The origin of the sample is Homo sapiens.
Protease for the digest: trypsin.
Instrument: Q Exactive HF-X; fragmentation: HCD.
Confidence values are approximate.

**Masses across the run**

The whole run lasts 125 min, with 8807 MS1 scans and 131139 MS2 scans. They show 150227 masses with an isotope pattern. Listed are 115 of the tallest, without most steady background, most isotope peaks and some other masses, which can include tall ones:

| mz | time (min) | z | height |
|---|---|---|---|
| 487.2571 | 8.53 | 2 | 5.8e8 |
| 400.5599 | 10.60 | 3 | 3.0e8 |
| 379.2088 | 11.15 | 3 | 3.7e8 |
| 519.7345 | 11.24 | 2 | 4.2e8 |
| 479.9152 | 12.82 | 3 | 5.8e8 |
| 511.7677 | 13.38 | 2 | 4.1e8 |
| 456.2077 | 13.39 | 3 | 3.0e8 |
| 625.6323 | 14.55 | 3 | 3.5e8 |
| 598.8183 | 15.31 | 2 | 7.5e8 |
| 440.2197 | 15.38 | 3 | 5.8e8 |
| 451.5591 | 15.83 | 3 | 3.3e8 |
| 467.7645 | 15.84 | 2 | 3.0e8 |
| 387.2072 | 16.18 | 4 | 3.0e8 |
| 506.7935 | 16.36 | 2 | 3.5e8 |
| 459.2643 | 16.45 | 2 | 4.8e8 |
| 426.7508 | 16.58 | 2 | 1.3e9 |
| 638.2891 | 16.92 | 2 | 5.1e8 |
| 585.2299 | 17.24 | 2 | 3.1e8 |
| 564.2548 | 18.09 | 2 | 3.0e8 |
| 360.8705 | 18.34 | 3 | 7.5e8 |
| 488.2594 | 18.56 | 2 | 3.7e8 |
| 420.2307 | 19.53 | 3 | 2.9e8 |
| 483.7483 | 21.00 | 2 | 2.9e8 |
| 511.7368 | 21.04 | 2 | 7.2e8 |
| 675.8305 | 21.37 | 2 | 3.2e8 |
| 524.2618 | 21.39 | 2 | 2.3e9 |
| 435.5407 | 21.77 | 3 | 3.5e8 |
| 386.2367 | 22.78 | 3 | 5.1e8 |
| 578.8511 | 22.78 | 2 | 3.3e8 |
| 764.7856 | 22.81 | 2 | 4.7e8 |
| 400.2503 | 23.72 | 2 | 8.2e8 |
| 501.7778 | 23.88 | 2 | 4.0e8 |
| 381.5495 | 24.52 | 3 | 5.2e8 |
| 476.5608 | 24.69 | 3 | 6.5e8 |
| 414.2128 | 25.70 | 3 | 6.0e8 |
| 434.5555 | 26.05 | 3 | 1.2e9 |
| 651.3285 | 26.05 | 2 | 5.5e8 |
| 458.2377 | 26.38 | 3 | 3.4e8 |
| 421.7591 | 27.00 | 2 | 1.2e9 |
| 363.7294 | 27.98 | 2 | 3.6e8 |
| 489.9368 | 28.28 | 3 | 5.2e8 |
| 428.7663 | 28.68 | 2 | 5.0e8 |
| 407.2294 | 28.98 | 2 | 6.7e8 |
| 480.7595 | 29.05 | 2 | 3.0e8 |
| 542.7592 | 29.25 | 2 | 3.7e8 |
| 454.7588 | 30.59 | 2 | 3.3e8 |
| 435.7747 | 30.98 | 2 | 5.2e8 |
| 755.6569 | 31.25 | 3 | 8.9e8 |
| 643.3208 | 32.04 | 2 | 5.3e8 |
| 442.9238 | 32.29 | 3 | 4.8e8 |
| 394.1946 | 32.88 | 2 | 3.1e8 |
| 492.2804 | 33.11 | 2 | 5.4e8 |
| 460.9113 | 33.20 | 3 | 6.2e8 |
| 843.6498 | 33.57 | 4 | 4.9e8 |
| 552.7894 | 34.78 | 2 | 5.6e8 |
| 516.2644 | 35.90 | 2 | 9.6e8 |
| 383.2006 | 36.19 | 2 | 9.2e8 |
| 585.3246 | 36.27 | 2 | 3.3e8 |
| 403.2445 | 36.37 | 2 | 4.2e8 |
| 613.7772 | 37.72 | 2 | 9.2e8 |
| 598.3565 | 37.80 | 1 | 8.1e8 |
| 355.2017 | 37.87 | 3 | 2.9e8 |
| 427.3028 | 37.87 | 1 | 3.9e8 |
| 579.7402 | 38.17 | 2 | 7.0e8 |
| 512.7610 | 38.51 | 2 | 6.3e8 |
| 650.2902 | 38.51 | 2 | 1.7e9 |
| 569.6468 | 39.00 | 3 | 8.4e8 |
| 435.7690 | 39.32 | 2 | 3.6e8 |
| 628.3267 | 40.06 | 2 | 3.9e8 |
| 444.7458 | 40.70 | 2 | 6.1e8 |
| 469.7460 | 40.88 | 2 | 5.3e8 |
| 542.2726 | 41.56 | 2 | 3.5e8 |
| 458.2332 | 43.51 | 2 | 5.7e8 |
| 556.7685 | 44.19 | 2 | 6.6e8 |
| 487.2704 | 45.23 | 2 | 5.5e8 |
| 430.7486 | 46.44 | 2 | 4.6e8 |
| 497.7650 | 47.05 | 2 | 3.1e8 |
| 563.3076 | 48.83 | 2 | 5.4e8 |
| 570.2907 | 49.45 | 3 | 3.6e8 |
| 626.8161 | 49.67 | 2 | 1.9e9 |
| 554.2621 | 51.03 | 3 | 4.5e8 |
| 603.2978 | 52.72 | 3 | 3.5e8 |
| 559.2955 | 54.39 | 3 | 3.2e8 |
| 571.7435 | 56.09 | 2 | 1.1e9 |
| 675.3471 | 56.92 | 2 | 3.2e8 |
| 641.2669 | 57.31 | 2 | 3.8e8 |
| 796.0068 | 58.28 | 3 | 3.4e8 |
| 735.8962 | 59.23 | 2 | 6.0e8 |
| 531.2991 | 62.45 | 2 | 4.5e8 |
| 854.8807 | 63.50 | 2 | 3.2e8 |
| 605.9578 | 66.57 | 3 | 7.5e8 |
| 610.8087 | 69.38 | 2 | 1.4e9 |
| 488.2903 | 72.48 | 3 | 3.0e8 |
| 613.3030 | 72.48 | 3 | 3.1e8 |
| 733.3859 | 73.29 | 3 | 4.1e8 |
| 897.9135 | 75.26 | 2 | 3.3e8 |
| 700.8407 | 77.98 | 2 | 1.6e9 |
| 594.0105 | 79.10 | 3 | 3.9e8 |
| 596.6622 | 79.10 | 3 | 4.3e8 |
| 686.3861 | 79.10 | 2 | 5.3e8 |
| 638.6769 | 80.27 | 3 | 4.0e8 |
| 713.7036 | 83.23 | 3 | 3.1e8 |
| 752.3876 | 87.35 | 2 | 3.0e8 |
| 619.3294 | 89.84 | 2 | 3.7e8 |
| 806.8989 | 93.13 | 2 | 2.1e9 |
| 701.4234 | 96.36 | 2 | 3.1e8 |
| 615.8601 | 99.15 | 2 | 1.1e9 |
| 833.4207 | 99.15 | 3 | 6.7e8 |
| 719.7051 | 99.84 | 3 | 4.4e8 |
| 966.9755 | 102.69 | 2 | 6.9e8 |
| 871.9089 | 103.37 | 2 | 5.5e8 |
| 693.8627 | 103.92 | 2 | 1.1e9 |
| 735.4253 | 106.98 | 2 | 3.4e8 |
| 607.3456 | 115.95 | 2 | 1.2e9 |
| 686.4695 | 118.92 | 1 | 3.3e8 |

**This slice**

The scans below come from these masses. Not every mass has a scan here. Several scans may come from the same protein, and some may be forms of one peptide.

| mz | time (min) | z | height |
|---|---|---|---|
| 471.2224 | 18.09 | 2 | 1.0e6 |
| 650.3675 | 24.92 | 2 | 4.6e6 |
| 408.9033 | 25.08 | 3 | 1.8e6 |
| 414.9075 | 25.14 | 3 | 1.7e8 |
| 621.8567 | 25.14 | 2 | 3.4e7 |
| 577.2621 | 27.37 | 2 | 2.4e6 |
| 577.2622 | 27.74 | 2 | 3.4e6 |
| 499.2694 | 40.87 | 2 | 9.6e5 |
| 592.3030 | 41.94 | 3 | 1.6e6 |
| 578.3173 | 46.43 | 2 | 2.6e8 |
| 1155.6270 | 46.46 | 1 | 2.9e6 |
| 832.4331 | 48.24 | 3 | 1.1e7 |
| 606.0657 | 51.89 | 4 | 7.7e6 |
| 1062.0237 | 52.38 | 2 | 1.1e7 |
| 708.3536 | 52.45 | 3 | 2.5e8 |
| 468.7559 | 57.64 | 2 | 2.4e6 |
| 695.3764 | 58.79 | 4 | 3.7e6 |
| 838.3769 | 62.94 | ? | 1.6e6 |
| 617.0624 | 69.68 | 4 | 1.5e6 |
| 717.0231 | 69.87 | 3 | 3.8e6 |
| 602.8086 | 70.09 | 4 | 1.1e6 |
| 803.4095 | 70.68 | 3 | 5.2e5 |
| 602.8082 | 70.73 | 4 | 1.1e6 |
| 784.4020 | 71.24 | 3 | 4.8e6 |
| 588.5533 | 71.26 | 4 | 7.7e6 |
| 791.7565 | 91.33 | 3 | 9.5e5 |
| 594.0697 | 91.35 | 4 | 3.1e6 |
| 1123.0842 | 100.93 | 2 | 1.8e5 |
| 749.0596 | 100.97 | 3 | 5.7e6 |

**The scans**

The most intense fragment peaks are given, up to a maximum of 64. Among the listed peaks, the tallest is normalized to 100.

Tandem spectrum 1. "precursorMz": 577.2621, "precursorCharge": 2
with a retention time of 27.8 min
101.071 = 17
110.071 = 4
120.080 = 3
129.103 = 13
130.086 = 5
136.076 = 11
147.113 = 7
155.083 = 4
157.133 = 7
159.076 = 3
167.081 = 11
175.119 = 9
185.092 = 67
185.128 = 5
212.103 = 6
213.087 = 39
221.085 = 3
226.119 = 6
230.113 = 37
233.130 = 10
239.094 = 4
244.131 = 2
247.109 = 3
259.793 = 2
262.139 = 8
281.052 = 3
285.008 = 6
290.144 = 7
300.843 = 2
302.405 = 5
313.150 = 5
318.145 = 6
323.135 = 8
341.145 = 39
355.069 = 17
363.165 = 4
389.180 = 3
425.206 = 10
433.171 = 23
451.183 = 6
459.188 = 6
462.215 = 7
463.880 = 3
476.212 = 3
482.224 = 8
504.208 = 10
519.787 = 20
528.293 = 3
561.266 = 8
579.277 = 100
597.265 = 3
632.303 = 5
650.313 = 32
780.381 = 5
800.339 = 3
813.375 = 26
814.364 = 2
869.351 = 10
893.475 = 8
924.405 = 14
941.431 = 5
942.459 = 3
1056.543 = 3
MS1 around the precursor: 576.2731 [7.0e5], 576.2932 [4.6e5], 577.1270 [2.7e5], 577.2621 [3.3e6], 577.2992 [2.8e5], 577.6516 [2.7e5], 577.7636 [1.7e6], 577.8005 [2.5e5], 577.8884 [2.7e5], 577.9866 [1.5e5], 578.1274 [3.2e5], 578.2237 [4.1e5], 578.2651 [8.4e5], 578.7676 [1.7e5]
Peak identities:
mz,ion
101.071,Imm-Q
129.103,y(1)-18
130.086,y(1)-17
136.076,Imm-Y
147.113,y(1)
155.083,PG internal
185.092,a(2)
213.087,b(2)
226.119,APG internal
244.131,y(2)-18
262.139,y(2)
290.144,y(5)^2
313.150,a(3)
318.145,PGY internal
323.135,b(3)-18
341.145,b(3)
363.165,AQY internal
389.180,YAPG internal
425.206,y(3)
433.171,PGYD internal
462.215,y(8)-18^2
476.212,a(4)
482.224,y(4)
504.208,b(4)
561.266,y(5)-18
579.277,y(5)
632.303,y(6)-18
650.313,y(6)
813.375,y(7)
924.405,y(8)-17
941.431,y(8)
Shortlist:
1. [+26.0157]-DAQYAPGYDK, 85%

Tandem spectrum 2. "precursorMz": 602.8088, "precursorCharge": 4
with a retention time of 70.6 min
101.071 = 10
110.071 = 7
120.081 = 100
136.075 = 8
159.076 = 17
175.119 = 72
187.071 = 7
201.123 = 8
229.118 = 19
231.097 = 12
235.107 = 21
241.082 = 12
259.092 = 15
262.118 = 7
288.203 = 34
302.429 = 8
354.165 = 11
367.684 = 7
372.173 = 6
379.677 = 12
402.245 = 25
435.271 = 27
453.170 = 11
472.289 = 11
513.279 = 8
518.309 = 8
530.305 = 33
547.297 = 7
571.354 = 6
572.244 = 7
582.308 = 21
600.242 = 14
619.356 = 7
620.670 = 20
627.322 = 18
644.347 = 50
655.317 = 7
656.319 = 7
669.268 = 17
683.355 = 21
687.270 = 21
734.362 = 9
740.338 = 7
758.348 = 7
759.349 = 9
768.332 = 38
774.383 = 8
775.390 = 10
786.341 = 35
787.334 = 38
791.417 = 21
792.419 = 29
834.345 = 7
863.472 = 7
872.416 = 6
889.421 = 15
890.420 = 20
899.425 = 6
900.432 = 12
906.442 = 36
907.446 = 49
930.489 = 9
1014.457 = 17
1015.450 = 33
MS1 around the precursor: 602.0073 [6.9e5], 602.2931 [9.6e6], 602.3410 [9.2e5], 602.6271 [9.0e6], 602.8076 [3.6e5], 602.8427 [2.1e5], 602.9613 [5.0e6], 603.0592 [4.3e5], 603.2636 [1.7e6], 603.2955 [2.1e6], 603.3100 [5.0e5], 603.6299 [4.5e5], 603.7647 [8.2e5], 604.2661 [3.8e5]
Peak identities:
mz,ion
101.071,Imm-Q
136.075,Imm-Y
159.076,a(2)
175.119,y(1)
187.071,b(2)
472.289,y(4)
571.354,y(5)
620.670,y(16)^3
644.347,y(17)^3
930.489,y(16)^2
Shortlist:
1. DAQYAPGYDK[+57.0215]VKDISEVVTPR, 15%
2. DAQYAPGYDKVK[+57.0215]DISEVVTPR, 15%

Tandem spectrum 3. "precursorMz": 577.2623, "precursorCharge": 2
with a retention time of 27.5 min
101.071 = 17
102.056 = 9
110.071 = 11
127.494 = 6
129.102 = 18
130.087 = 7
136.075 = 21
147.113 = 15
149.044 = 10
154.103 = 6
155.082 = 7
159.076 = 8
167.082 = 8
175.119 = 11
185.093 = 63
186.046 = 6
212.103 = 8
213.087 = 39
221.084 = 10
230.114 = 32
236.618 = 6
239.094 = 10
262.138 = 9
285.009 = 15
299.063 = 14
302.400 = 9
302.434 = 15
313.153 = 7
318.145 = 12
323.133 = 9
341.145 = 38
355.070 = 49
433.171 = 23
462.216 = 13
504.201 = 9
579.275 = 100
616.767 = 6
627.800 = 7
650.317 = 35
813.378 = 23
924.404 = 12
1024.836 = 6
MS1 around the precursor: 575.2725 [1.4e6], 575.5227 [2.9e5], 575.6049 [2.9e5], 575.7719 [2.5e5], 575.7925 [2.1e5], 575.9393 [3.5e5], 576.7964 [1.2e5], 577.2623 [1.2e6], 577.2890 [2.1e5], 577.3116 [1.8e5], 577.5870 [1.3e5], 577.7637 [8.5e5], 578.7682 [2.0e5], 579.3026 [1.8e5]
The same precursor as scan 1 and at about the same time. Shared peaks include that scan's b(2), b(3), b(4), y(1), y(2), y(5), y(6) and y(7).
Peak identities:
mz,ion
101.071,Imm-Q
129.102,y(1)-18
130.087,y(1)-17
136.075,Imm-Y
147.113,y(1)
155.082,PG internal
185.093,a(2)
213.087,b(2)
262.138,y(2)
313.153,a(3)
318.145,PGY internal
323.133,b(3)-18
341.145,b(3)
433.171,PGYD internal
462.216,y(8)-18^2
504.201,b(4)
579.275,y(5)
650.317,y(6)
813.378,y(7)
924.404,y(8)-17
Shortlist:
1. [+26.0157]-DAQYAPGYDK, 85%

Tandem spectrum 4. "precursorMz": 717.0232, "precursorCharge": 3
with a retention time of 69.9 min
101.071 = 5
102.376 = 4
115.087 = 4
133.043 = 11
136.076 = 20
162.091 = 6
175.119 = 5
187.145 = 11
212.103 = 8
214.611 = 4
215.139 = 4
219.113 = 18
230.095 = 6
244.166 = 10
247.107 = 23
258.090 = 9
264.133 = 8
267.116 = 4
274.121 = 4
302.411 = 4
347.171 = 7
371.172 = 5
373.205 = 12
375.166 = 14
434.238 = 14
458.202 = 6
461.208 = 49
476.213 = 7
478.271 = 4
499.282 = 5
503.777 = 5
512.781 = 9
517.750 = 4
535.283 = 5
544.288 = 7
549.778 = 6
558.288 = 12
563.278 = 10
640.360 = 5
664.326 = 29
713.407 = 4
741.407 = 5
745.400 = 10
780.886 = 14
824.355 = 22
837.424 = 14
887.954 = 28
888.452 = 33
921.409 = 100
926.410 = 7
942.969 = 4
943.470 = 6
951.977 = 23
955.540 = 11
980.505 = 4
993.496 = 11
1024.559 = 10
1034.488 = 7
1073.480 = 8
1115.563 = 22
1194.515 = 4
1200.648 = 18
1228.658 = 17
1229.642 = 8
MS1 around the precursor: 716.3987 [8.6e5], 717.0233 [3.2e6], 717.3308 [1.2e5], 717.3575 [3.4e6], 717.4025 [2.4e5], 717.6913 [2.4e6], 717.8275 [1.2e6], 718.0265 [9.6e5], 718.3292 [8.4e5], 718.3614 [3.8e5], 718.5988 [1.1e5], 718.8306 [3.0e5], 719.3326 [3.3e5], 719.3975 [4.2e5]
Peak identities:
mz,ion
101.071,Imm-Q
133.043,Imm-C(cam)
136.076,Imm-Y
162.091,a(1)
175.119,y(1)
187.145,TI-28 internal
215.139,TI internal
219.113,a(2)
230.095,PC[+57.0215]-28 internal
247.107,b(2)
258.090,PC[+57.0215] internal
274.121,IC[+57.0215] internal
347.171,a(3)
371.172,PIC[+57.0215] internal
373.205,b(6)^2
375.166,b(3)
434.238,y(4)
458.202,b(4)-18
461.208,y(8)^2
476.213,b(4)
478.271,b(8)^2
517.750,y(9)^2
549.778,b(9)-17^2
558.288,b(9)^2
563.278,y(5)
664.326,y(6)
745.400,b(6)
780.886,y(13)^2
824.355,y(7)
837.424,y(14)^2
887.954,y(15)^2
888.452,y(15)^2 isotope
921.409,y(8)
942.969,y(16)-18^2
943.470,y(16)-17^2
951.977,y(16)^2
955.540,b(8)
1034.488,y(9)
1115.563,b(9)
1194.515,y(10)
1200.648,a(10)
1228.658,b(10)
Shortlist:
1. [+26.0157]-YGQTIRPIC[+57.0215]LPC[+57.0215]TEGTTR, 70%

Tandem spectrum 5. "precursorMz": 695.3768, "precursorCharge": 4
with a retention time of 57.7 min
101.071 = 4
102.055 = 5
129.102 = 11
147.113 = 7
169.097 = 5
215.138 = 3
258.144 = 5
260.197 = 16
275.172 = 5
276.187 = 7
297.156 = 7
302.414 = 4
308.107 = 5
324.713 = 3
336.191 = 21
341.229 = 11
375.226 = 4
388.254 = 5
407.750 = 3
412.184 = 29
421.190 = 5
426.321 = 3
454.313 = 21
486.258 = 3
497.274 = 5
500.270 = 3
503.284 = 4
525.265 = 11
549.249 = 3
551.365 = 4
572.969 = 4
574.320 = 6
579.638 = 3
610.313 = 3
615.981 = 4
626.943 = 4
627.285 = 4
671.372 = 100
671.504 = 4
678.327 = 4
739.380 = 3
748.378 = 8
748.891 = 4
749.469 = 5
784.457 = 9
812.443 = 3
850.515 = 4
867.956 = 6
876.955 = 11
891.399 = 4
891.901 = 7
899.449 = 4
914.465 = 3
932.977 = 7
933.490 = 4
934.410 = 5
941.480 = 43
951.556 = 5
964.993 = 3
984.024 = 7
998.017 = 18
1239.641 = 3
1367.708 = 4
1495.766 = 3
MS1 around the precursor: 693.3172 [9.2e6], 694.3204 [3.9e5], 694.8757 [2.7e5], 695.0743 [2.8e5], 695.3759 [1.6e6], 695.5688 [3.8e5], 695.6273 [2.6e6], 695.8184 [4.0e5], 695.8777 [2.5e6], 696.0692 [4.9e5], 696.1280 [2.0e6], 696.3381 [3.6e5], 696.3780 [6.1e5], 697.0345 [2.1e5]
Peak identities:
mz,ion
101.071,Imm-Q
102.055,Imm-E
129.102,y(1)-18
147.113,y(1)
169.097,PA internal
258.144,KE internal
260.197,y(2)
276.187,b(5)^2
297.156,PAQ internal
324.713,b(6)^2
336.191,y(6)^2
341.229,b(3)
375.226,y(3)
412.184,PAQD internal
426.321,a(4)
454.313,b(4)
486.258,y(4)-17
500.270,KEEL internal
503.284,y(4)
525.265,PAQDI internal
551.365,b(5)
574.320,y(5)
671.372,y(6)
739.380,b(13)-18^2
749.469,b(7)
784.457,y(7)
812.443,b(14)^2
850.515,b(8)
867.956,b(15)-18^2
876.955,b(15)^2
914.465,y(15)^2
941.480,b(16)^2
951.556,b(9)
964.993,y(16)^2
998.017,b(17)^2
1239.641,b(11)
1367.708,b(12)
1495.766,b(13)
Shortlist:
1. ALRLPPTTTC[+57.0215]QQQKEELLPAQDIK, 99%

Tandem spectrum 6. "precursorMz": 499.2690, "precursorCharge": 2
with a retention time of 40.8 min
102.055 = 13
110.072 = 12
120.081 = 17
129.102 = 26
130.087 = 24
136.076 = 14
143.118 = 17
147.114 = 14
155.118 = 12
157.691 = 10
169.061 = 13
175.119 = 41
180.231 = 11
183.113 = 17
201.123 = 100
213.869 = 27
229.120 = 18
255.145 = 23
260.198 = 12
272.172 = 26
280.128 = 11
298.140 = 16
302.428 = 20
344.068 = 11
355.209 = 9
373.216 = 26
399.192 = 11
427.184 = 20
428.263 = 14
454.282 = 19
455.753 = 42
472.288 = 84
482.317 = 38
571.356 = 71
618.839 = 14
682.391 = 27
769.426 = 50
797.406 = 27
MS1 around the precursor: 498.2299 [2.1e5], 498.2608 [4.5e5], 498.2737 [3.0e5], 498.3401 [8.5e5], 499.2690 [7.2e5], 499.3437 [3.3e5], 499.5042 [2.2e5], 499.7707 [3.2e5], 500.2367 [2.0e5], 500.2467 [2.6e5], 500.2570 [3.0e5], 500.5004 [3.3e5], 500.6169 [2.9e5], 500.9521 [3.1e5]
Peak identities:
mz,ion
175.119,y(1)
201.123,a(2)
229.120,b(2)
255.145,y(2)-17
272.172,y(2)
298.140,b(3)-18
355.209,y(3)-18
373.216,y(3)
427.184,b(4)
454.282,y(4)-18
472.288,y(4)
571.356,y(5)
682.391,y(6)
769.426,y(7)
Shortlist:
1. DISE[-18.0106]VVTPR, 50%
2. DIS[-18.0106]EVVTPR, 40%

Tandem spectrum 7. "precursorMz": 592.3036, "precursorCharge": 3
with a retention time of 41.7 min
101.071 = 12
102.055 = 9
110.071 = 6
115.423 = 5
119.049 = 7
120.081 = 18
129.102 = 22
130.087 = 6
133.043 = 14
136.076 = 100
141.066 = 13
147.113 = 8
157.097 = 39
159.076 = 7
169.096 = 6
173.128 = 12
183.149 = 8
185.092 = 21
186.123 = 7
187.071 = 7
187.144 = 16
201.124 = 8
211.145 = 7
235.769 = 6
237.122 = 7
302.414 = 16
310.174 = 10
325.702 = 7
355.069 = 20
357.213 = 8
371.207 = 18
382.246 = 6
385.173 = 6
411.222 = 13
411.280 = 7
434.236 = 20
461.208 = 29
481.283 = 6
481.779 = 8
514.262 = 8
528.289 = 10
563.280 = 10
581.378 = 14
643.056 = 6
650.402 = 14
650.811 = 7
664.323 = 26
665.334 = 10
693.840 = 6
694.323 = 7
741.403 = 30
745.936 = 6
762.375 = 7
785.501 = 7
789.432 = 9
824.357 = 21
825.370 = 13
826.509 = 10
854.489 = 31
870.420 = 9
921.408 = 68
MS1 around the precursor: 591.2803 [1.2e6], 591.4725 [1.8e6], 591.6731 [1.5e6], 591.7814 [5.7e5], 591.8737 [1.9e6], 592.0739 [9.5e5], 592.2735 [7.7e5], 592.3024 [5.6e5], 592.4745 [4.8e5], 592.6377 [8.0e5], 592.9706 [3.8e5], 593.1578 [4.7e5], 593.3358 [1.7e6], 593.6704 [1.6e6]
Peak identities:
mz,ion
102.055,Imm-E
133.043,Imm-C(cam)
186.123,b(3)^2
187.144,a(2)
371.207,b(6)^2
434.236,y(4)
461.208,y(8)^2
563.280,y(5)
581.378,b(5)
664.323,y(6)
694.323,y(12)-17^2
741.403,b(6)
824.357,y(7)
854.489,b(7)
921.408,y(8)
Shortlist:
1. TIRPIC[+57.0215]LPC[+57.0215]TEGTTR, 99%

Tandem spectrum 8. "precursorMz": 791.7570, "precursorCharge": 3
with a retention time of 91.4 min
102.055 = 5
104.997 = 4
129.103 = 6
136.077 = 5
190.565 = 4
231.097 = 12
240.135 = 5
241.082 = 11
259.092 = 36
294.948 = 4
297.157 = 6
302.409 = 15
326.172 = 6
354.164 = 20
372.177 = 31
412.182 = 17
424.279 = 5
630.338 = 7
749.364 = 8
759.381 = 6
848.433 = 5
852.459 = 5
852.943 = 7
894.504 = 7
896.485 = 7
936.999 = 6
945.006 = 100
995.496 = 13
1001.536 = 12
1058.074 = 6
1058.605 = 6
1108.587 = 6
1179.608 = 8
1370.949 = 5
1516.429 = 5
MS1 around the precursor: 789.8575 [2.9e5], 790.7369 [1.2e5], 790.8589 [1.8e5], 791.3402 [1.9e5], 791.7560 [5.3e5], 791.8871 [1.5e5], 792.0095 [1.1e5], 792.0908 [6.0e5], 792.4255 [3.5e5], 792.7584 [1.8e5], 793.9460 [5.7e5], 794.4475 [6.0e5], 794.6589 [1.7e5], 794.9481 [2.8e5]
Peak identities:
mz,ion
102.055,a(1)
129.103,y(1)-18
231.097,a(2)
241.082,b(2)-18
259.092,b(2)
297.157,PAQ internal
354.164,b(3)-18
372.177,b(3)
412.182,PAQD internal
749.364,y(6)
848.433,y(7)
852.459,y(14)-17^2
896.485,y(15)^2
945.006,y(16)^2
995.496,y(8)
1001.536,y(17)^2
1058.074,y(18)^2
1108.587,y(9)
1179.608,y(10)
Shortlist:
1. EELLPAQDIK[+57.0215]ALFVSEEEKK, 35%

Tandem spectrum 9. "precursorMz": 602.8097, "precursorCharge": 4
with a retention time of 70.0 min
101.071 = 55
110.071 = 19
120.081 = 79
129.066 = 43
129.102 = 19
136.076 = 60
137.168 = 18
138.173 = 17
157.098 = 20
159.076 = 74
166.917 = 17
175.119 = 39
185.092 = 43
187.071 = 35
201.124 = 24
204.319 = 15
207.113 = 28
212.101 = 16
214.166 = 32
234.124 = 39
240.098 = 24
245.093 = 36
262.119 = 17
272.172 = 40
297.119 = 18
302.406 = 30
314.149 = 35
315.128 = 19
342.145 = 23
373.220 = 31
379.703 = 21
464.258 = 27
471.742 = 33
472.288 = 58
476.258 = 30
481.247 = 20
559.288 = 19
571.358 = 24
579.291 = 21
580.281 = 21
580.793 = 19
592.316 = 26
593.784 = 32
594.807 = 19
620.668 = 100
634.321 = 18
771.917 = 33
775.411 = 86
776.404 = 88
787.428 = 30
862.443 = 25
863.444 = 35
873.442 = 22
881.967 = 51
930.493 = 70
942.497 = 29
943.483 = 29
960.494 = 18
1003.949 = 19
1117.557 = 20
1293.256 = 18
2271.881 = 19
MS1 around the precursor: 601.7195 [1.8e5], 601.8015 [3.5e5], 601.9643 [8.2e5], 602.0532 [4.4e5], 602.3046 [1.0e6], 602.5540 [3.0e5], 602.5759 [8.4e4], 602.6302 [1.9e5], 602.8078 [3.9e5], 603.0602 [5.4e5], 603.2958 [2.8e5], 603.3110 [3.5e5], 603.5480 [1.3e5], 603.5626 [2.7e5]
Peak identities:
mz,ion
101.071,Imm-Q
136.076,Imm-Y
159.076,a(2)
175.119,y(1)
187.071,b(2)
272.172,y(2)
297.119,b(3)-18
315.128,b(3)
373.220,y(3)
472.288,y(4)
571.358,y(5)
620.668,y(16)^3
771.917,y(13)^2
787.428,y(7)
881.967,y(15)^2
930.493,y(16)^2
1117.557,b(20)^2
Shortlist:
1. DAQYAPGYDK[+57.0215]VKDISEVVTPR, 35%
2. DAQYAPGYDKVK[+57.0215]DISEVVTPR, 35%

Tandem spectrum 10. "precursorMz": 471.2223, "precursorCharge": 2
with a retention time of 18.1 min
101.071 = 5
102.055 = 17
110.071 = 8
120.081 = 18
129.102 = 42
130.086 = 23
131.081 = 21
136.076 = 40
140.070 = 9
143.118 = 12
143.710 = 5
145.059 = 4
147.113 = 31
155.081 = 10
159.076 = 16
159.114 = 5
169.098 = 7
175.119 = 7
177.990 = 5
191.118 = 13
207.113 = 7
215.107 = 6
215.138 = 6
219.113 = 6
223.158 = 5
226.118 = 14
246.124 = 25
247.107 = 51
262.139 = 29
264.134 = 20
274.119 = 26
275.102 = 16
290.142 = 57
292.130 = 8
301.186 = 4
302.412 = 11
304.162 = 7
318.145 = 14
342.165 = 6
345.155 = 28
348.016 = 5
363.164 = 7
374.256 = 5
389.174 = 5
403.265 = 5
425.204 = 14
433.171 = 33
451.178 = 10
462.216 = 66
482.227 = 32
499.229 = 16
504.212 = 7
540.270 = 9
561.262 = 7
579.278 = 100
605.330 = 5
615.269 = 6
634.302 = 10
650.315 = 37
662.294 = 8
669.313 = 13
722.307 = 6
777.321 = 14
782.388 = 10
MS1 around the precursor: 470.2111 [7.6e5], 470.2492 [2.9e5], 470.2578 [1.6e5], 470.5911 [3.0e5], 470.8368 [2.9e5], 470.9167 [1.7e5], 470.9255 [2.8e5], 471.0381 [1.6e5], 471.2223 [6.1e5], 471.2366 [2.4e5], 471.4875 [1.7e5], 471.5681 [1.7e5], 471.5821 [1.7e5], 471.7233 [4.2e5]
Against scan 1, the neutral mass is about 212.08 Da lighter. The peaks in common include that scan's y(1), y(2), y(3), y(4), y(5), y(5)^2 and y(6). Shifted by that mass: scan 1's b(4) to 292.130 (b(2) here).
Peak identities:
mz,ion
101.071,a(1)
129.102,y(1)-18
130.086,y(1)-17
136.076,Imm-Y
147.113,y(1)
155.081,PG internal
169.098,AP internal
226.118,APG internal
262.139,y(2)
264.134,a(2)
274.119,b(2)-18
275.102,b(2)-17
290.142,y(5)^2
292.130,b(2)
318.145,PGY internal
345.155,b(3)-18
363.164,b(3)
425.204,y(3)
433.171,PGYD internal
462.216,prec-18^2
482.227,y(4)
499.229,b(5)-18
561.262,y(5)-18
579.278,y(5)
650.315,y(6)
662.294,b(6)-18
777.321,b(7)-18
Shortlist:
1. QYAPGYDK, 99%

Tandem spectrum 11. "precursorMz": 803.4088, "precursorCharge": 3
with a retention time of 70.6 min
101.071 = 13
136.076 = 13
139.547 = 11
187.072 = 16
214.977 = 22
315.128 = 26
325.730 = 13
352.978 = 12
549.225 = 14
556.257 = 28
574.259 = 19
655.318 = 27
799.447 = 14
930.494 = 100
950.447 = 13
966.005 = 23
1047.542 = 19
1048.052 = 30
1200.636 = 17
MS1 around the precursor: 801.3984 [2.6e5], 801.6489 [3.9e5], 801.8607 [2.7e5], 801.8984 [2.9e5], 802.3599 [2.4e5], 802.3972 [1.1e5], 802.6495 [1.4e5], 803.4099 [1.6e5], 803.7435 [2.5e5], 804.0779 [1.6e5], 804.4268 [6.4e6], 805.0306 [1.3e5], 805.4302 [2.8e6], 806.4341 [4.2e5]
Peak identities:
mz,ion
101.071,Imm-Q
136.076,Imm-Y
187.072,b(2)
315.128,b(3)
549.225,b(5)
930.494,y(16)^2
966.005,y(17)^2
1047.542,y(18)^2
1048.052,y(18)^2 isotope
1200.636,y(10)
Shortlist:
1. DAQYAPGYDKVK[+57.0215]DISEVVTPR, 20%
2. DAQYAPGYDK[+57.0215]VKDISEVVTPR, 5%

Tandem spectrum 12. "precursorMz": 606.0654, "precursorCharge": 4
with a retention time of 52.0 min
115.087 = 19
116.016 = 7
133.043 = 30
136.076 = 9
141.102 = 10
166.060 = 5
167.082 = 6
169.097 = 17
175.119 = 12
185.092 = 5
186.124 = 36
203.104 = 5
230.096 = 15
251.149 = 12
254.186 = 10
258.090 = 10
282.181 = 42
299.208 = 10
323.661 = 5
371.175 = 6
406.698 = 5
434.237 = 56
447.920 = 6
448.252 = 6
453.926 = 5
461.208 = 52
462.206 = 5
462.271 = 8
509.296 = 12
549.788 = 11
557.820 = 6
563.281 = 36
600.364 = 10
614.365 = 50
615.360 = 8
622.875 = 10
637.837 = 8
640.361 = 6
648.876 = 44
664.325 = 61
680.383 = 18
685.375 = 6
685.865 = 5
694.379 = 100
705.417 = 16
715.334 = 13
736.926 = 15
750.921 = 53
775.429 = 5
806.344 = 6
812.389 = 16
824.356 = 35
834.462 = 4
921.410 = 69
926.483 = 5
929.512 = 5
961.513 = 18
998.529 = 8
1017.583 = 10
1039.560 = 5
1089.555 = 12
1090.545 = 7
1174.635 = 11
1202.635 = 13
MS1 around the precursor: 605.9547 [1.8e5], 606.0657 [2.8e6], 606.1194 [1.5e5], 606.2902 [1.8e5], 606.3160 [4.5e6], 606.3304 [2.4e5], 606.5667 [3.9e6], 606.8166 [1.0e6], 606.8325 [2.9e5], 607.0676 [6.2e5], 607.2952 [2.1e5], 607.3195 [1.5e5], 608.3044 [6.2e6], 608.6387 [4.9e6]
Compared with scan 7, this peptide measures about 646.34 Da heavier. Recurring here: scan 7's y(4), y(5), y(6), y(7), y(8) and y(8)^2. Moved by the same mass, divided by the ion's charge: scan 7's b(3)^2 to 509.296 (b(8)^2 here), b(6)^2 to 694.379 (b(11)^2 here).
Peak identities:
mz,ion
133.043,Imm-C(cam)
136.076,Imm-Y
141.102,b(2)-18^2
175.119,y(1)
185.092,TT-18 internal
203.104,TT internal
230.096,PC[+57.0215]-28 internal
258.090,PC[+57.0215] internal
282.181,b(2)-17
299.208,b(2)
323.661,y(6)-18^2
371.175,PIC[+57.0215] internal
434.237,y(4)
461.208,y(8)^2
462.271,b(3)
509.296,b(8)^2
557.820,b(9)^2
563.281,y(5)
614.365,b(10)^2
664.325,y(6)
685.375,b(11)-18^2
685.865,b(11)-17^2
694.379,b(11)^2
750.921,b(12)^2
806.344,y(7)-18
824.356,y(7)
921.410,y(8)
1017.583,b(8)
Shortlist:
1. LK[+57.0215]YGQTIRPIC[+57.0215]LPC[+57.0215]TEGTTR, 70%
2. [+57.0215]-LKYGQTIRPIC[+57.0215]LPC[+57.0215]TEGTTR, 5%

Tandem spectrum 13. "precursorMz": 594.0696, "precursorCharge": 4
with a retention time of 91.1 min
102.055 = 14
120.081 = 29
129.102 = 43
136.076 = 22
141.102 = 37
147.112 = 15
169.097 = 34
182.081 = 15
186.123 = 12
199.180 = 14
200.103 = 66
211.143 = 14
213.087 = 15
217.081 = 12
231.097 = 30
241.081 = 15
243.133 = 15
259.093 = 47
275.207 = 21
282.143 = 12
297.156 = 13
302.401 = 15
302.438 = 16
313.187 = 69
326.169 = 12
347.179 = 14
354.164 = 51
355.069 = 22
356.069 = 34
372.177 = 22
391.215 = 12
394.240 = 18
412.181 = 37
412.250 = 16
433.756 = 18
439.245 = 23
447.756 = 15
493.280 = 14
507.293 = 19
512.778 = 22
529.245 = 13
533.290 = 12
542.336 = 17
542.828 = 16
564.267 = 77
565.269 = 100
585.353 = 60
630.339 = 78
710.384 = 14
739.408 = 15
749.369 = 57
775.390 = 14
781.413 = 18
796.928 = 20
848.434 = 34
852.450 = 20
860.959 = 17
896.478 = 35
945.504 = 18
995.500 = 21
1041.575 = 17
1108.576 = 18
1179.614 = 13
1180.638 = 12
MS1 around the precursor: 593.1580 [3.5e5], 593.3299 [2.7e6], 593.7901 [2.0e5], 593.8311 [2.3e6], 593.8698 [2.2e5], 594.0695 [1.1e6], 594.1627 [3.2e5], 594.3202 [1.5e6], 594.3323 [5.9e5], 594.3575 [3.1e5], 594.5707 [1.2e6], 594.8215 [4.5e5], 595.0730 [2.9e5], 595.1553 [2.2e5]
Peak identities:
mz,ion
102.055,a(1)
120.081,Imm-F
129.102,y(1)-18
147.112,y(1)
231.097,a(2)
241.081,b(2)-18
259.093,b(2)
275.207,y(2)
297.156,PAQ internal
354.164,b(3)-18
372.177,b(3)
412.181,PAQD internal
493.280,y(12)^3
533.290,y(4)
630.339,y(16)^3
710.384,PAQDIK[+57.0215] internal
739.408,y(12)^2
749.369,y(6)
781.413,b(7)
796.928,y(13)^2
848.434,y(7)
852.450,y(14)-17^2
860.959,y(14)^2
896.478,y(15)^2
995.500,y(8)
1108.576,y(9)
1179.614,y(10)
Shortlist:
1. EELLPAQDIK[+57.0215]ALFVSEEEKK, 70%

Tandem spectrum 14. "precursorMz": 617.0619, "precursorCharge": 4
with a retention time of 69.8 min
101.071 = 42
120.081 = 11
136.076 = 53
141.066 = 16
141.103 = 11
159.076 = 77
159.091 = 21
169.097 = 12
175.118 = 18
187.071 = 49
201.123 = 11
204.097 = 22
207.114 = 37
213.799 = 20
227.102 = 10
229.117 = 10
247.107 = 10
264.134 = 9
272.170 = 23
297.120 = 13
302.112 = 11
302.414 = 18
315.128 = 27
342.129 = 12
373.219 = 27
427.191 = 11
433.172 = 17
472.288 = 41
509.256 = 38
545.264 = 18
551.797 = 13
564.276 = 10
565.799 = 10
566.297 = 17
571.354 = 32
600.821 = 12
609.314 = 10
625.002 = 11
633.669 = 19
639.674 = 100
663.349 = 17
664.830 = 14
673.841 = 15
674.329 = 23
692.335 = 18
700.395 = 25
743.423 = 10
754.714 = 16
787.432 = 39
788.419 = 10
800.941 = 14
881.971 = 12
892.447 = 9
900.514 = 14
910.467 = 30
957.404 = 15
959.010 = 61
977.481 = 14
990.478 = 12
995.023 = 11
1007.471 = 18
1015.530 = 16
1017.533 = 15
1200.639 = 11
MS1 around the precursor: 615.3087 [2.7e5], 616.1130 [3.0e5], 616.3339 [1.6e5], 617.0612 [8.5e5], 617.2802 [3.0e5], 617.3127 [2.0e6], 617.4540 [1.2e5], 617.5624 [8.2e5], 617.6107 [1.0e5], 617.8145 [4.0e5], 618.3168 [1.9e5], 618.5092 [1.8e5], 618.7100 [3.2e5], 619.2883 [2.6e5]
Peak identities:
mz,ion
101.071,Imm-Q
136.076,Imm-Y
141.103,AP-28 internal
159.076,a(2)
169.097,AP internal
175.118,y(1)
187.071,b(2)
201.123,IS internal
229.117,DI internal
272.170,y(2)
297.120,b(3)-18
315.128,b(3)
373.219,y(3)
433.172,PGYD internal
472.288,y(4)
571.354,y(5)
639.674,y(16)^3
663.349,y(17)^3
700.395,y(6)
787.432,y(7)
881.971,y(14)^2
900.514,y(8)
910.467,y(15)^2
959.010,y(16)^2
1015.530,y(9)
Shortlist:
1. DAQYAPGYDKVK[+114.0317]DISEVVTPR, 60%
2. DAQYAPGYDK[+114.0317]VKDISEVVTPR, 20%

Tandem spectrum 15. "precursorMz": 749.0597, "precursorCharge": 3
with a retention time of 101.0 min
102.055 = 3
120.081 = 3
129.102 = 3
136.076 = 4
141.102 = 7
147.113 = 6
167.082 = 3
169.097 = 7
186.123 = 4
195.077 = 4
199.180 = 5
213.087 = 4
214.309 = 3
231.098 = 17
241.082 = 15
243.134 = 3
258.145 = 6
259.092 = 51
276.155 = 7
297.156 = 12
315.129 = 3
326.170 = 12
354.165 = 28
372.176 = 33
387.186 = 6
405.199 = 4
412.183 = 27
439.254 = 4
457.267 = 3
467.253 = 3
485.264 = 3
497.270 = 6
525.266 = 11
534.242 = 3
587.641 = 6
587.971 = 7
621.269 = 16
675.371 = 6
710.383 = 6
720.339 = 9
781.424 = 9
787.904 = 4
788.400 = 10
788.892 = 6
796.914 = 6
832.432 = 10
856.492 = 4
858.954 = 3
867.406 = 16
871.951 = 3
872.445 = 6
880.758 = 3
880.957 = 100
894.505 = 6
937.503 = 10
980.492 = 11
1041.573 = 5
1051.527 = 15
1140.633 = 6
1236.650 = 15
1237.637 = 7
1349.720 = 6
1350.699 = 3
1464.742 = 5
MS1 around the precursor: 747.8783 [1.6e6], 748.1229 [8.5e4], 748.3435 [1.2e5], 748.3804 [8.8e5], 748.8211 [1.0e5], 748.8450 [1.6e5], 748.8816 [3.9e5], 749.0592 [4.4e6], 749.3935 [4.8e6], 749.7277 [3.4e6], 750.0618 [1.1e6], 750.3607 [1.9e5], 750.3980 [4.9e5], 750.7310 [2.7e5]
Peak identities:
mz,ion
102.055,a(1)
120.081,Imm-F
129.102,y(1)-18
141.102,PA-28 internal
147.113,y(1)
169.097,PA internal
231.098,a(2)
241.082,b(2)-18
243.134,EL internal
258.145,y(2)-18
259.092,b(2)
276.155,y(2)
297.156,PAQ internal
315.129,AQD internal
354.165,b(3)-18
372.176,b(3)
387.186,y(3)-18
405.199,y(3)
412.183,PAQD internal
457.267,a(4)
467.253,b(4)-18
485.264,b(4)
525.266,PAQDI internal
534.242,y(4)
621.269,y(5)
675.371,y(11)^2
710.383,PAQDIK[+57.0215] internal
720.339,y(6)
781.424,b(7)
787.904,y(13)-18^2
788.400,y(13)-17^2
796.914,y(13)^2
832.432,y(14)^2
867.406,y(7)
871.951,y(15)-18^2
872.445,y(15)-17^2
880.957,y(15)^2
937.503,y(16)^2
980.492,y(8)
1051.527,y(9)
1236.650,y(10)
1349.720,y(11)
1464.742,y(12)
Shortlist:
1. EELLPAQDIK[+57.0215]ALFVSEEEK, 90%

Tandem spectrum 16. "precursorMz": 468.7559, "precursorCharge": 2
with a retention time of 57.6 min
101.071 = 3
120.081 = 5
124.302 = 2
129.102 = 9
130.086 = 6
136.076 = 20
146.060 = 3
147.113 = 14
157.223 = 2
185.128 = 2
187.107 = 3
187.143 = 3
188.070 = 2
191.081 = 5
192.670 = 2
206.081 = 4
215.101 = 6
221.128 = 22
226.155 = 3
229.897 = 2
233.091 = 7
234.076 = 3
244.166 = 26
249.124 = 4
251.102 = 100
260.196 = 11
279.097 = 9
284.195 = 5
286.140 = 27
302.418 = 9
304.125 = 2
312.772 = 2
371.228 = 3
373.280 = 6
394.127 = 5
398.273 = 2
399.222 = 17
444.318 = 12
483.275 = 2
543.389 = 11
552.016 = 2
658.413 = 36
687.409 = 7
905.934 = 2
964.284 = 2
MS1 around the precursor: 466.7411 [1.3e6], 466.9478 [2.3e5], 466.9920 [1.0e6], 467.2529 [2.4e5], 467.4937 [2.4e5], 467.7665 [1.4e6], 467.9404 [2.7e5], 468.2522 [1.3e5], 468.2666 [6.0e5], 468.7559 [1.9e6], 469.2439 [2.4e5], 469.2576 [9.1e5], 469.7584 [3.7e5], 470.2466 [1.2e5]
Peak identities:
mz,ion
129.102,y(1)-18
130.086,y(1)-17
136.076,Imm-Y
147.113,y(1)
185.128,AL internal
187.107,DV-28 internal
215.101,DV internal
251.102,a(2)
260.196,y(2)
279.097,b(2)
284.195,VAL internal
286.140,DVA internal
373.280,y(3)
394.127,b(3)
399.222,DVAL internal
444.318,y(4)
543.389,y(5)
658.413,y(6)
Shortlist:
1. DYDVALIK, 99%

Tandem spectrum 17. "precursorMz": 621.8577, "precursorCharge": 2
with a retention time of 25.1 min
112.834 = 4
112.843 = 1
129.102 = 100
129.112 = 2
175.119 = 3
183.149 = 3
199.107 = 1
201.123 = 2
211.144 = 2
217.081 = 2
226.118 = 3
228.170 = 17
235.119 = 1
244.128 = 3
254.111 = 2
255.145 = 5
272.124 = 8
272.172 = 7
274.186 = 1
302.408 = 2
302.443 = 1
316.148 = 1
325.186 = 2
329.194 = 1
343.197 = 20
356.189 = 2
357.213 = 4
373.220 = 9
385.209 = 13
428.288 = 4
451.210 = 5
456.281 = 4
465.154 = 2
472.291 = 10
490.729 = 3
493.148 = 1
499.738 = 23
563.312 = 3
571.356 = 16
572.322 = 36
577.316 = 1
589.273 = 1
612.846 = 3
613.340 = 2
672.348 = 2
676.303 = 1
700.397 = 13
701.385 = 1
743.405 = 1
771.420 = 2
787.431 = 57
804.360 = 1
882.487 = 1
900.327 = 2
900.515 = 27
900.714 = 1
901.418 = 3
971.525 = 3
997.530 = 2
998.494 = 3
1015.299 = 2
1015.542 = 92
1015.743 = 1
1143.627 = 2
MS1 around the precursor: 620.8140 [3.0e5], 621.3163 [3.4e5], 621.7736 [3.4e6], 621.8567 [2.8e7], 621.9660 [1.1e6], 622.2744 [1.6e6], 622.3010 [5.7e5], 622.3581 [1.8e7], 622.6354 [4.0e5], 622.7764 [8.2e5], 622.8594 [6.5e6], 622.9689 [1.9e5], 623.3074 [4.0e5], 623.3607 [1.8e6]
Peak identities:
mz,ion
129.112,Imm-R
175.119,y(1)
199.107,TP internal
201.123,IS internal
211.144,b(2)-17
217.081,SE internal
228.170,b(2)
244.128,KD internal
255.145,y(2)-17
272.172,y(2)
316.148,DIS internal
325.186,b(3)-18
343.197,b(3)
356.189,y(3)-17
357.213,KDI internal
373.220,y(3)
428.288,a(4)
456.281,b(4)
472.291,y(4)
563.312,y(10)-18^2
571.356,y(5)
572.322,y(10)^2
612.846,prec-18^2
613.340,prec-17^2
700.397,y(6)
771.420,b(7)
787.431,y(7)
900.515,y(8)
997.530,y(9)-18
1015.542,y(9)
1143.627,y(10)
Shortlist:
1. VKDISEVVTPR, 99%

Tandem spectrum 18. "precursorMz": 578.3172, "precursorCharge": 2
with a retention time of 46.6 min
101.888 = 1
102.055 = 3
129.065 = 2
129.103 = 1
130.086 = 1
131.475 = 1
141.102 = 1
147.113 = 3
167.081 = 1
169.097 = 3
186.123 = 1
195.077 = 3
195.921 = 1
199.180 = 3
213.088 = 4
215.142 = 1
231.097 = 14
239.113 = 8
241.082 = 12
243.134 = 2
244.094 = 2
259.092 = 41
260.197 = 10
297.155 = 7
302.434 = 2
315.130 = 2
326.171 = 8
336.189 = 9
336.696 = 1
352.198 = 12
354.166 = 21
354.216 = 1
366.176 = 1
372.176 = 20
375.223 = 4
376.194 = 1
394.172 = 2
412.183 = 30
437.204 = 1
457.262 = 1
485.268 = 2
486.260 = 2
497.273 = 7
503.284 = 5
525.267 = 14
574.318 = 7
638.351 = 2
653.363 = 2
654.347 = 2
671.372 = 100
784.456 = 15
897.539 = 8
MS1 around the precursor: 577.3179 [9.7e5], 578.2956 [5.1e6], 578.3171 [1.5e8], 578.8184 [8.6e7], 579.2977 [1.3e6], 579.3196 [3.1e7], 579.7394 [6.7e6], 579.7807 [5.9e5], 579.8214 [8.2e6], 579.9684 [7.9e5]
Relative to scan 15, this peptide measures about 1089.54 Da lighter. The peaks in common include scan 15's b(2), b(3) and y(1). Shifted by that mass, divided by the ion's charge: scan 15's y(15)^2 to 336.189 (y(6)^2 here).
Peak identities:
mz,ion
102.055,a(1)
129.103,y(1)-18
130.086,y(1)-17
141.102,PA-28 internal
147.113,y(1)
169.097,PA internal
231.097,a(2)
241.082,b(2)-18
243.134,EL internal
244.094,QD internal
259.092,b(2)
260.197,y(2)
297.155,PAQ internal
315.130,AQD internal
336.189,y(6)^2
354.166,b(3)-18
372.176,b(3)
375.223,y(3)
412.183,PAQD internal
485.268,y(4)-18
486.260,y(4)-17
503.284,y(4)
525.267,PAQDI internal
574.318,y(5)
654.347,y(6)-17
671.372,y(6)
784.456,y(7)
897.539,y(8)
Shortlist:
1. EELLPAQDIK, 99%

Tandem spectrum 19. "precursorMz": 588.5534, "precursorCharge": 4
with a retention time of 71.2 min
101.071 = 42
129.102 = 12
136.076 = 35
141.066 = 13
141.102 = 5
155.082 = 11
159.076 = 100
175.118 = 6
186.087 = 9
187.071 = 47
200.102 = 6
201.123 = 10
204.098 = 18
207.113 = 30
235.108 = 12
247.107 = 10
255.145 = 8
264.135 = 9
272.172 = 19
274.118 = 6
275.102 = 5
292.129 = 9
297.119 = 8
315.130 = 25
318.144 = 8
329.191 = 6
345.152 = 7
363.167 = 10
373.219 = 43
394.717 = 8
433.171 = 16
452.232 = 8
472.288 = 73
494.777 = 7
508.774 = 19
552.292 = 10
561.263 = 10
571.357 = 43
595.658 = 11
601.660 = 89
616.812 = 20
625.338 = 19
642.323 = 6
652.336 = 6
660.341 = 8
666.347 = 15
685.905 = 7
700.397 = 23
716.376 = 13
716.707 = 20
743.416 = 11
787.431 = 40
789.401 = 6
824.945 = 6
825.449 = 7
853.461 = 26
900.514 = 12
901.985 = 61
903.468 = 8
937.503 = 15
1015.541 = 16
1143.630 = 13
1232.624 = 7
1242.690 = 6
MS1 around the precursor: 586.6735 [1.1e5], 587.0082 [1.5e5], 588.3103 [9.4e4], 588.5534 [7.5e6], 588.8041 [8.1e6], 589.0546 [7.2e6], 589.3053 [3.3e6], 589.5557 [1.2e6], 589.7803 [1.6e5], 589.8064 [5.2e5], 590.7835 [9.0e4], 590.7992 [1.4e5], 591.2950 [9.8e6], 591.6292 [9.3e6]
Relative to scan 17, this peptide measures about 1108.48 Da heavier. The peaks in common include scan 17's y(3), y(4), y(5), y(6), y(7), y(8), y(9) and y(10).
Peak identities:
mz,ion
101.071,Imm-Q
136.076,Imm-Y
155.082,PG internal
159.076,a(2)
175.118,y(1)
187.071,b(2)
200.102,AQ internal
201.123,IS internal
207.113,YA-28 internal
235.108,YA internal
255.145,y(2)-17
264.135,QY-28 internal
272.172,y(2)
292.129,QY internal
297.119,b(3)-18
315.130,b(3)
318.144,PGY internal
363.167,AQY internal
373.219,y(3)
433.171,PGYD internal
472.288,y(4)
561.263,PGYDK internal
571.357,y(5)
601.660,y(16)^3
625.338,y(17)^3
685.905,y(12)^2
700.397,y(6)
743.416,y(13)^2
787.431,y(7)
824.945,y(14)^2
825.449,y(14)^2 isotope
853.461,y(15)^2
900.514,y(8)
901.985,y(16)^2
937.503,y(17)^2
1015.541,y(9)
1143.630,y(10)
Shortlist:
1. DAQYAPGYDKVKDISEVVTPR, 99%

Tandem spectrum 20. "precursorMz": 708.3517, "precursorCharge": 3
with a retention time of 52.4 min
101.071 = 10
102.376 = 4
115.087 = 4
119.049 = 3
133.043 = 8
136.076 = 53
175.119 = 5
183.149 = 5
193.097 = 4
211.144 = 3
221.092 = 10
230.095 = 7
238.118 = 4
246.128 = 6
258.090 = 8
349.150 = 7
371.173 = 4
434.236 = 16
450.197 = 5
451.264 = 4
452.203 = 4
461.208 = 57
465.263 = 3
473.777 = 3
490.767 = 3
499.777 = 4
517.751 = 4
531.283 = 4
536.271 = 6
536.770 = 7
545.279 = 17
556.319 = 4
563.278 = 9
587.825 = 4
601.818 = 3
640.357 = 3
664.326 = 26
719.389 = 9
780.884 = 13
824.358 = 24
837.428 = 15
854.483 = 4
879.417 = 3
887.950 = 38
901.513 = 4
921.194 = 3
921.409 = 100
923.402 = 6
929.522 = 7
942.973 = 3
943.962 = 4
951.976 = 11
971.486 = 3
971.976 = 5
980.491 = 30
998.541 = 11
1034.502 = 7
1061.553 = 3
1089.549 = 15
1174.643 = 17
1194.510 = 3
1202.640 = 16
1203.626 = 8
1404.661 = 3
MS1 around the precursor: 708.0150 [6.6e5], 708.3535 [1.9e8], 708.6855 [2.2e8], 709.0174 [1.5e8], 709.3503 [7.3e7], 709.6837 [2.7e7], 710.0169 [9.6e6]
Compared with scan 7, this peptide measures about 348.14 Da heavier. Recurring here: scan 7's y(4), y(6), y(7), y(8) and y(8)^2. Moved by the same mass, divided by the ion's charge: that scan's b(5) to 929.522 (b(8) here), b(6) to 1089.549 (b(9) here), b(6)^2 to 545.279 (b(9)^2 here), b(7) to 1202.640 (b(10) here).
Peak identities:
mz,ion
101.071,Imm-Q
133.043,Imm-C(cam)
136.076,Imm-Y
175.119,y(1)
183.149,PI-28 internal
193.097,a(2)
211.144,PI internal
221.092,b(2)
230.095,PC[+57.0215]-28 internal
258.090,PC[+57.0215] internal
349.150,b(3)
371.173,PIC[+57.0215] internal
434.236,y(4)
450.197,b(4)
452.203,y(8)-18^2
461.208,y(8)^2
465.263,b(8)^2
517.751,y(9)^2
536.271,b(9)-18^2
536.770,b(9)-17^2
545.279,b(9)^2
563.278,b(5)
601.818,b(10)^2
664.326,y(6)
719.389,b(6)
780.884,b(13)^2
824.358,y(7)
837.428,y(14)^2
887.950,y(15)^2
921.409,y(8)
929.522,b(8)
942.973,y(16)-18^2
951.976,y(16)^2
971.486,y(17)-18^2
971.976,y(17)-17^2
980.491,y(17)^2
1034.502,y(9)
1061.553,a(9)
1089.549,b(9)
1174.643,a(10)
1202.640,b(10)
1404.661,y(12)
Shortlist:
1. YGQTIRPIC[+57.0215]LPC[+57.0215]TEGTTR, 99%

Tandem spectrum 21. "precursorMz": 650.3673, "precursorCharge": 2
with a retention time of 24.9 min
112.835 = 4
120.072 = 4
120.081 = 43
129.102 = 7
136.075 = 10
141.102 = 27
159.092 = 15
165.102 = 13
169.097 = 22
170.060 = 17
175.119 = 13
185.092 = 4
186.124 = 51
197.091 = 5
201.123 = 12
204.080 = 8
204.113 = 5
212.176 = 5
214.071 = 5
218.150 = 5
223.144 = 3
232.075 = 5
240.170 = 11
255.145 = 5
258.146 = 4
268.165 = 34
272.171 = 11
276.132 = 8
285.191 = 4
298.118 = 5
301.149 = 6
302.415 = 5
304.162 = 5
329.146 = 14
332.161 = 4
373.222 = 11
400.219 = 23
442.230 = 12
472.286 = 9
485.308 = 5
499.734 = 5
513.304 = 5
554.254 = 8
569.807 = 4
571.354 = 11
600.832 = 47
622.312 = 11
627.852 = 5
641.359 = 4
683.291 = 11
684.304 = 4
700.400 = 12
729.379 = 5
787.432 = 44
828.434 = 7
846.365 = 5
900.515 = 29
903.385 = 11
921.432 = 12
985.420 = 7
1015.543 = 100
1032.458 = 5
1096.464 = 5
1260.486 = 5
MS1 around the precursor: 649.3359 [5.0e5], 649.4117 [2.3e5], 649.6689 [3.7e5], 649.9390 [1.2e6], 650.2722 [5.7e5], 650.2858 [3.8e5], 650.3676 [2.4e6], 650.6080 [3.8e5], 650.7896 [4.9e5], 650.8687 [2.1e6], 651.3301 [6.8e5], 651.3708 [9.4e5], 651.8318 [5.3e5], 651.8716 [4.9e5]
Against scan 17, the neutral mass is about 57.02 Da heavier. Shared peaks include that scan's y(2), y(3), y(4), y(5), y(6), y(7), y(8) and y(9). Moved by the same mass, divided by the ion's charge: scan 17's b(2) to 285.191, b(3) to 400.219, b(4) to 513.304, y(10)^2 to 600.832.
Peak identities:
mz,ion
175.119,y(1)
201.123,IS internal
255.145,y(2)-17
268.165,b(2)-17
272.171,y(2)
285.191,b(2)
301.149,K[+57.0215]D internal
373.222,y(3)
400.219,b(3)
472.286,y(4)
485.308,a(4)
513.304,b(4)
571.354,y(5)
600.832,y(10)^2
641.359,prec-18^2
700.400,y(6)
729.379,b(6)
787.432,y(7)
900.515,y(8)
1015.543,y(9)
Shortlist:
1. VK[+57.0215]DISEVVTPR, 75%

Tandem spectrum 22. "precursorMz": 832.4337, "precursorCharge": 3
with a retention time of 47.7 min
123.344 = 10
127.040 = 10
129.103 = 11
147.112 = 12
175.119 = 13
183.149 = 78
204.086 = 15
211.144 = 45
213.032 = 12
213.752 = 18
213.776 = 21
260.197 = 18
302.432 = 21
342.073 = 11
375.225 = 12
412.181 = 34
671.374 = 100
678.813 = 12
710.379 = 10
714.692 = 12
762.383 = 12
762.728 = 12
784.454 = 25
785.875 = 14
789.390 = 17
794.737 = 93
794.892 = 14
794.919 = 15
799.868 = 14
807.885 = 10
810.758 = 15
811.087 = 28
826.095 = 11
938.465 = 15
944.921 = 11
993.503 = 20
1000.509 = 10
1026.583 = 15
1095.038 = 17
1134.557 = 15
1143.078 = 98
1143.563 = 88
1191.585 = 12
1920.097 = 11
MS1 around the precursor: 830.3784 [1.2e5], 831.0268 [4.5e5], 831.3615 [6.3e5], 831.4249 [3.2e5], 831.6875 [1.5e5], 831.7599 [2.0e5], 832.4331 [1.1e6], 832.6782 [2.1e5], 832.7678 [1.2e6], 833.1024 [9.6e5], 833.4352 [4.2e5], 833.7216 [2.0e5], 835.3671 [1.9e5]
Relative to scan 5, this peptide measures about 283.20 Da lighter. Recurring here: scan 5's y(1), y(2), y(3), y(6) and y(7).
Peak identities:
mz,ion
129.103,y(1)-18
147.112,y(1)
183.149,a(2)
211.144,b(2)
260.197,y(2)
375.225,y(3)
412.181,PAQD internal
671.374,y(6)
762.383,y(19)^3
784.454,y(7)
794.737,y(20)^3
993.503,y(16)^2
1026.583,y(9)
1134.557,y(19)-17^2
1143.078,y(19)^2
Shortlist:
1. LPPTTTC[+57.0215]QQQK[+57.0215]EELLPAQDIK, 60%
2. LPPTTTC[+57.0215]QQQKE[+57.0215]ELLPAQDIK, 5%

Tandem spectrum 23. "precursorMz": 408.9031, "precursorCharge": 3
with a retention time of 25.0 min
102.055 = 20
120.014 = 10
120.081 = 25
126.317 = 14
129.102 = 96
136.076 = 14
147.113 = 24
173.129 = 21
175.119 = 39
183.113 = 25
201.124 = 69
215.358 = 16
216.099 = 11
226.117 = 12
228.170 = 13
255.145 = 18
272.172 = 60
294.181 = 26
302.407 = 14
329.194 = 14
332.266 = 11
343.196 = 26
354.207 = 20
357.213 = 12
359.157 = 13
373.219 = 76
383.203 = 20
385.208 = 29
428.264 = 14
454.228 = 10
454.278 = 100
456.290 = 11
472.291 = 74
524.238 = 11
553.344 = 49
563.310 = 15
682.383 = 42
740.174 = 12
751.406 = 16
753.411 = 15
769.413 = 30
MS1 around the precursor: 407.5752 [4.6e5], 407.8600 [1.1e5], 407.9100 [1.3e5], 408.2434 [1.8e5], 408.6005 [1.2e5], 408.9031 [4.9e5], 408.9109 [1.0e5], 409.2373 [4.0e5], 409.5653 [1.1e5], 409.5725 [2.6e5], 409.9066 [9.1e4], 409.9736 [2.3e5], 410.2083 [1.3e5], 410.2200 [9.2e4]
Peak identities:
mz,ion
173.129,IS-28 internal
175.119,y(1)
183.113,IS-18 internal
201.124,IS internal
228.170,b(2)
255.145,y(2)-17
272.172,y(2)
343.196,b(3)
357.213,KDI internal
373.219,y(3)
385.208,y(7)^2
454.278,y(4)-18
456.290,b(4)
472.291,y(4)
553.344,y(5)-18
563.310,y(10)^2
682.383,y(6)
751.406,y(7)-18
753.411,b(7)
769.413,y(7)
Shortlist:
1. VKDISE[-18.0106]VVTPR, 25%
2. VKDIS[-18.0106]EVVTPR, 10%
3. VKDISEVVT[-18.0106]PR, 5%

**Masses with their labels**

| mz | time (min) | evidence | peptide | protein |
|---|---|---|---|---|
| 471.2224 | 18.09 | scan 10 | QYAPGYDK | CFB |
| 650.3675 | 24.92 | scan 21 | VK[+57.0215]DISEVVTPR (uncertain) | CFB, if the peptide is right |
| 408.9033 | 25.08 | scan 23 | VKDISE[-18.0106]VVTPR (only a guess) | CFB, if the peptide is right |
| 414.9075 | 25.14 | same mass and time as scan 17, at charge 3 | VKDISEVVTPR | CFB |
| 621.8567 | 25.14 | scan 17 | VKDISEVVTPR | CFB |
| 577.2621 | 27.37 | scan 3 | [+26.0157]-DAQYAPGYDK | CFB |
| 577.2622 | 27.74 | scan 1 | [+26.0157]-DAQYAPGYDK | CFB |
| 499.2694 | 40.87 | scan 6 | DISE[-18.0106]VVTPR (site uncertain) | CFB |
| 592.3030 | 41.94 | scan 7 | TIRPIC[+57.0215]LPC[+57.0215]TEGTTR | CFB |
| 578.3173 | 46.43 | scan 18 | EELLPAQDIK | CFB |
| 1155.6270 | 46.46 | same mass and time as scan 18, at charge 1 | EELLPAQDIK | CFB |
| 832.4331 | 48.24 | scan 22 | LPPTTTC[+57.0215]QQQK[+57.0215]EELLPAQDIK (uncertain) | CFB, if the peptide is right |
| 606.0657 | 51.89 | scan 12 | LK[+57.0215]YGQTIRPIC[+57.0215]LPC[+57.0215]TEGTTR (uncertain) | CFB, if the peptide is right |
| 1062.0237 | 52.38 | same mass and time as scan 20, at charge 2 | YGQTIRPIC[+57.0215]LPC[+57.0215]TEGTTR | CFB |
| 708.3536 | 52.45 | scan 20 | YGQTIRPIC[+57.0215]LPC[+57.0215]TEGTTR | CFB |
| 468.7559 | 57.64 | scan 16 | DYDVALIK | CFB |
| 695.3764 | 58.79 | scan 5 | ALRLPPTTTC[+57.0215]QQQKEELLPAQDIK | CFB |
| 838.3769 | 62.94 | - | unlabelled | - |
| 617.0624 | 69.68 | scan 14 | DAQYAPGYDKVK[+114.0317]DISEVVTPR (site uncertain) | CFB |
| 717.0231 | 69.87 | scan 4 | [+26.0157]-YGQTIRPIC[+57.0215]LPC[+57.0215]TEGTTR (uncertain) | CFB, if the peptide is right |
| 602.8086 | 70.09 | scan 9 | DAQYAPGYDK[+57.0215]VKDISEVVTPR (only a guess) | CFB, if the peptide is right |
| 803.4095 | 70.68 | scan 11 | DAQYAPGYDKVK[+57.0215]DISEVVTPR (only a guess) | CFB, if the peptide is right |
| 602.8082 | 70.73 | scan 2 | DAQYAPGYDK[+57.0215]VKDISEVVTPR (only a guess) | CFB, if the peptide is right |
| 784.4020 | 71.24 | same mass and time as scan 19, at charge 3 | DAQYAPGYDKVKDISEVVTPR | CFB |
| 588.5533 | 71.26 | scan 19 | DAQYAPGYDKVKDISEVVTPR | CFB |
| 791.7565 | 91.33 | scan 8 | EELLPAQDIK[+57.0215]ALFVSEEEKK (only a guess) | CFB, if the peptide is right |
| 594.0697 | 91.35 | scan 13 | EELLPAQDIK[+57.0215]ALFVSEEEKK (uncertain) | CFB, if the peptide is right |
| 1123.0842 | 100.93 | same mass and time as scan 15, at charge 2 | EELLPAQDIK[+57.0215]ALFVSEEEK | CFB |
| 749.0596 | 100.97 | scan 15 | EELLPAQDIK[+57.0215]ALFVSEEEK | CFB |

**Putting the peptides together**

- Scans 1, 3, 5, 6, 7, 10, 14, 15, 16, 17, 18, 19 and 20: 11 peptides of Complement factor B (CFB, P00751). These scans cover residues 574-581, 588-638 and 659-679 of its 764 residues. Scans 2, 4, 8, 9, 11, 12, 13, 21, 22 and 23 may belong here too.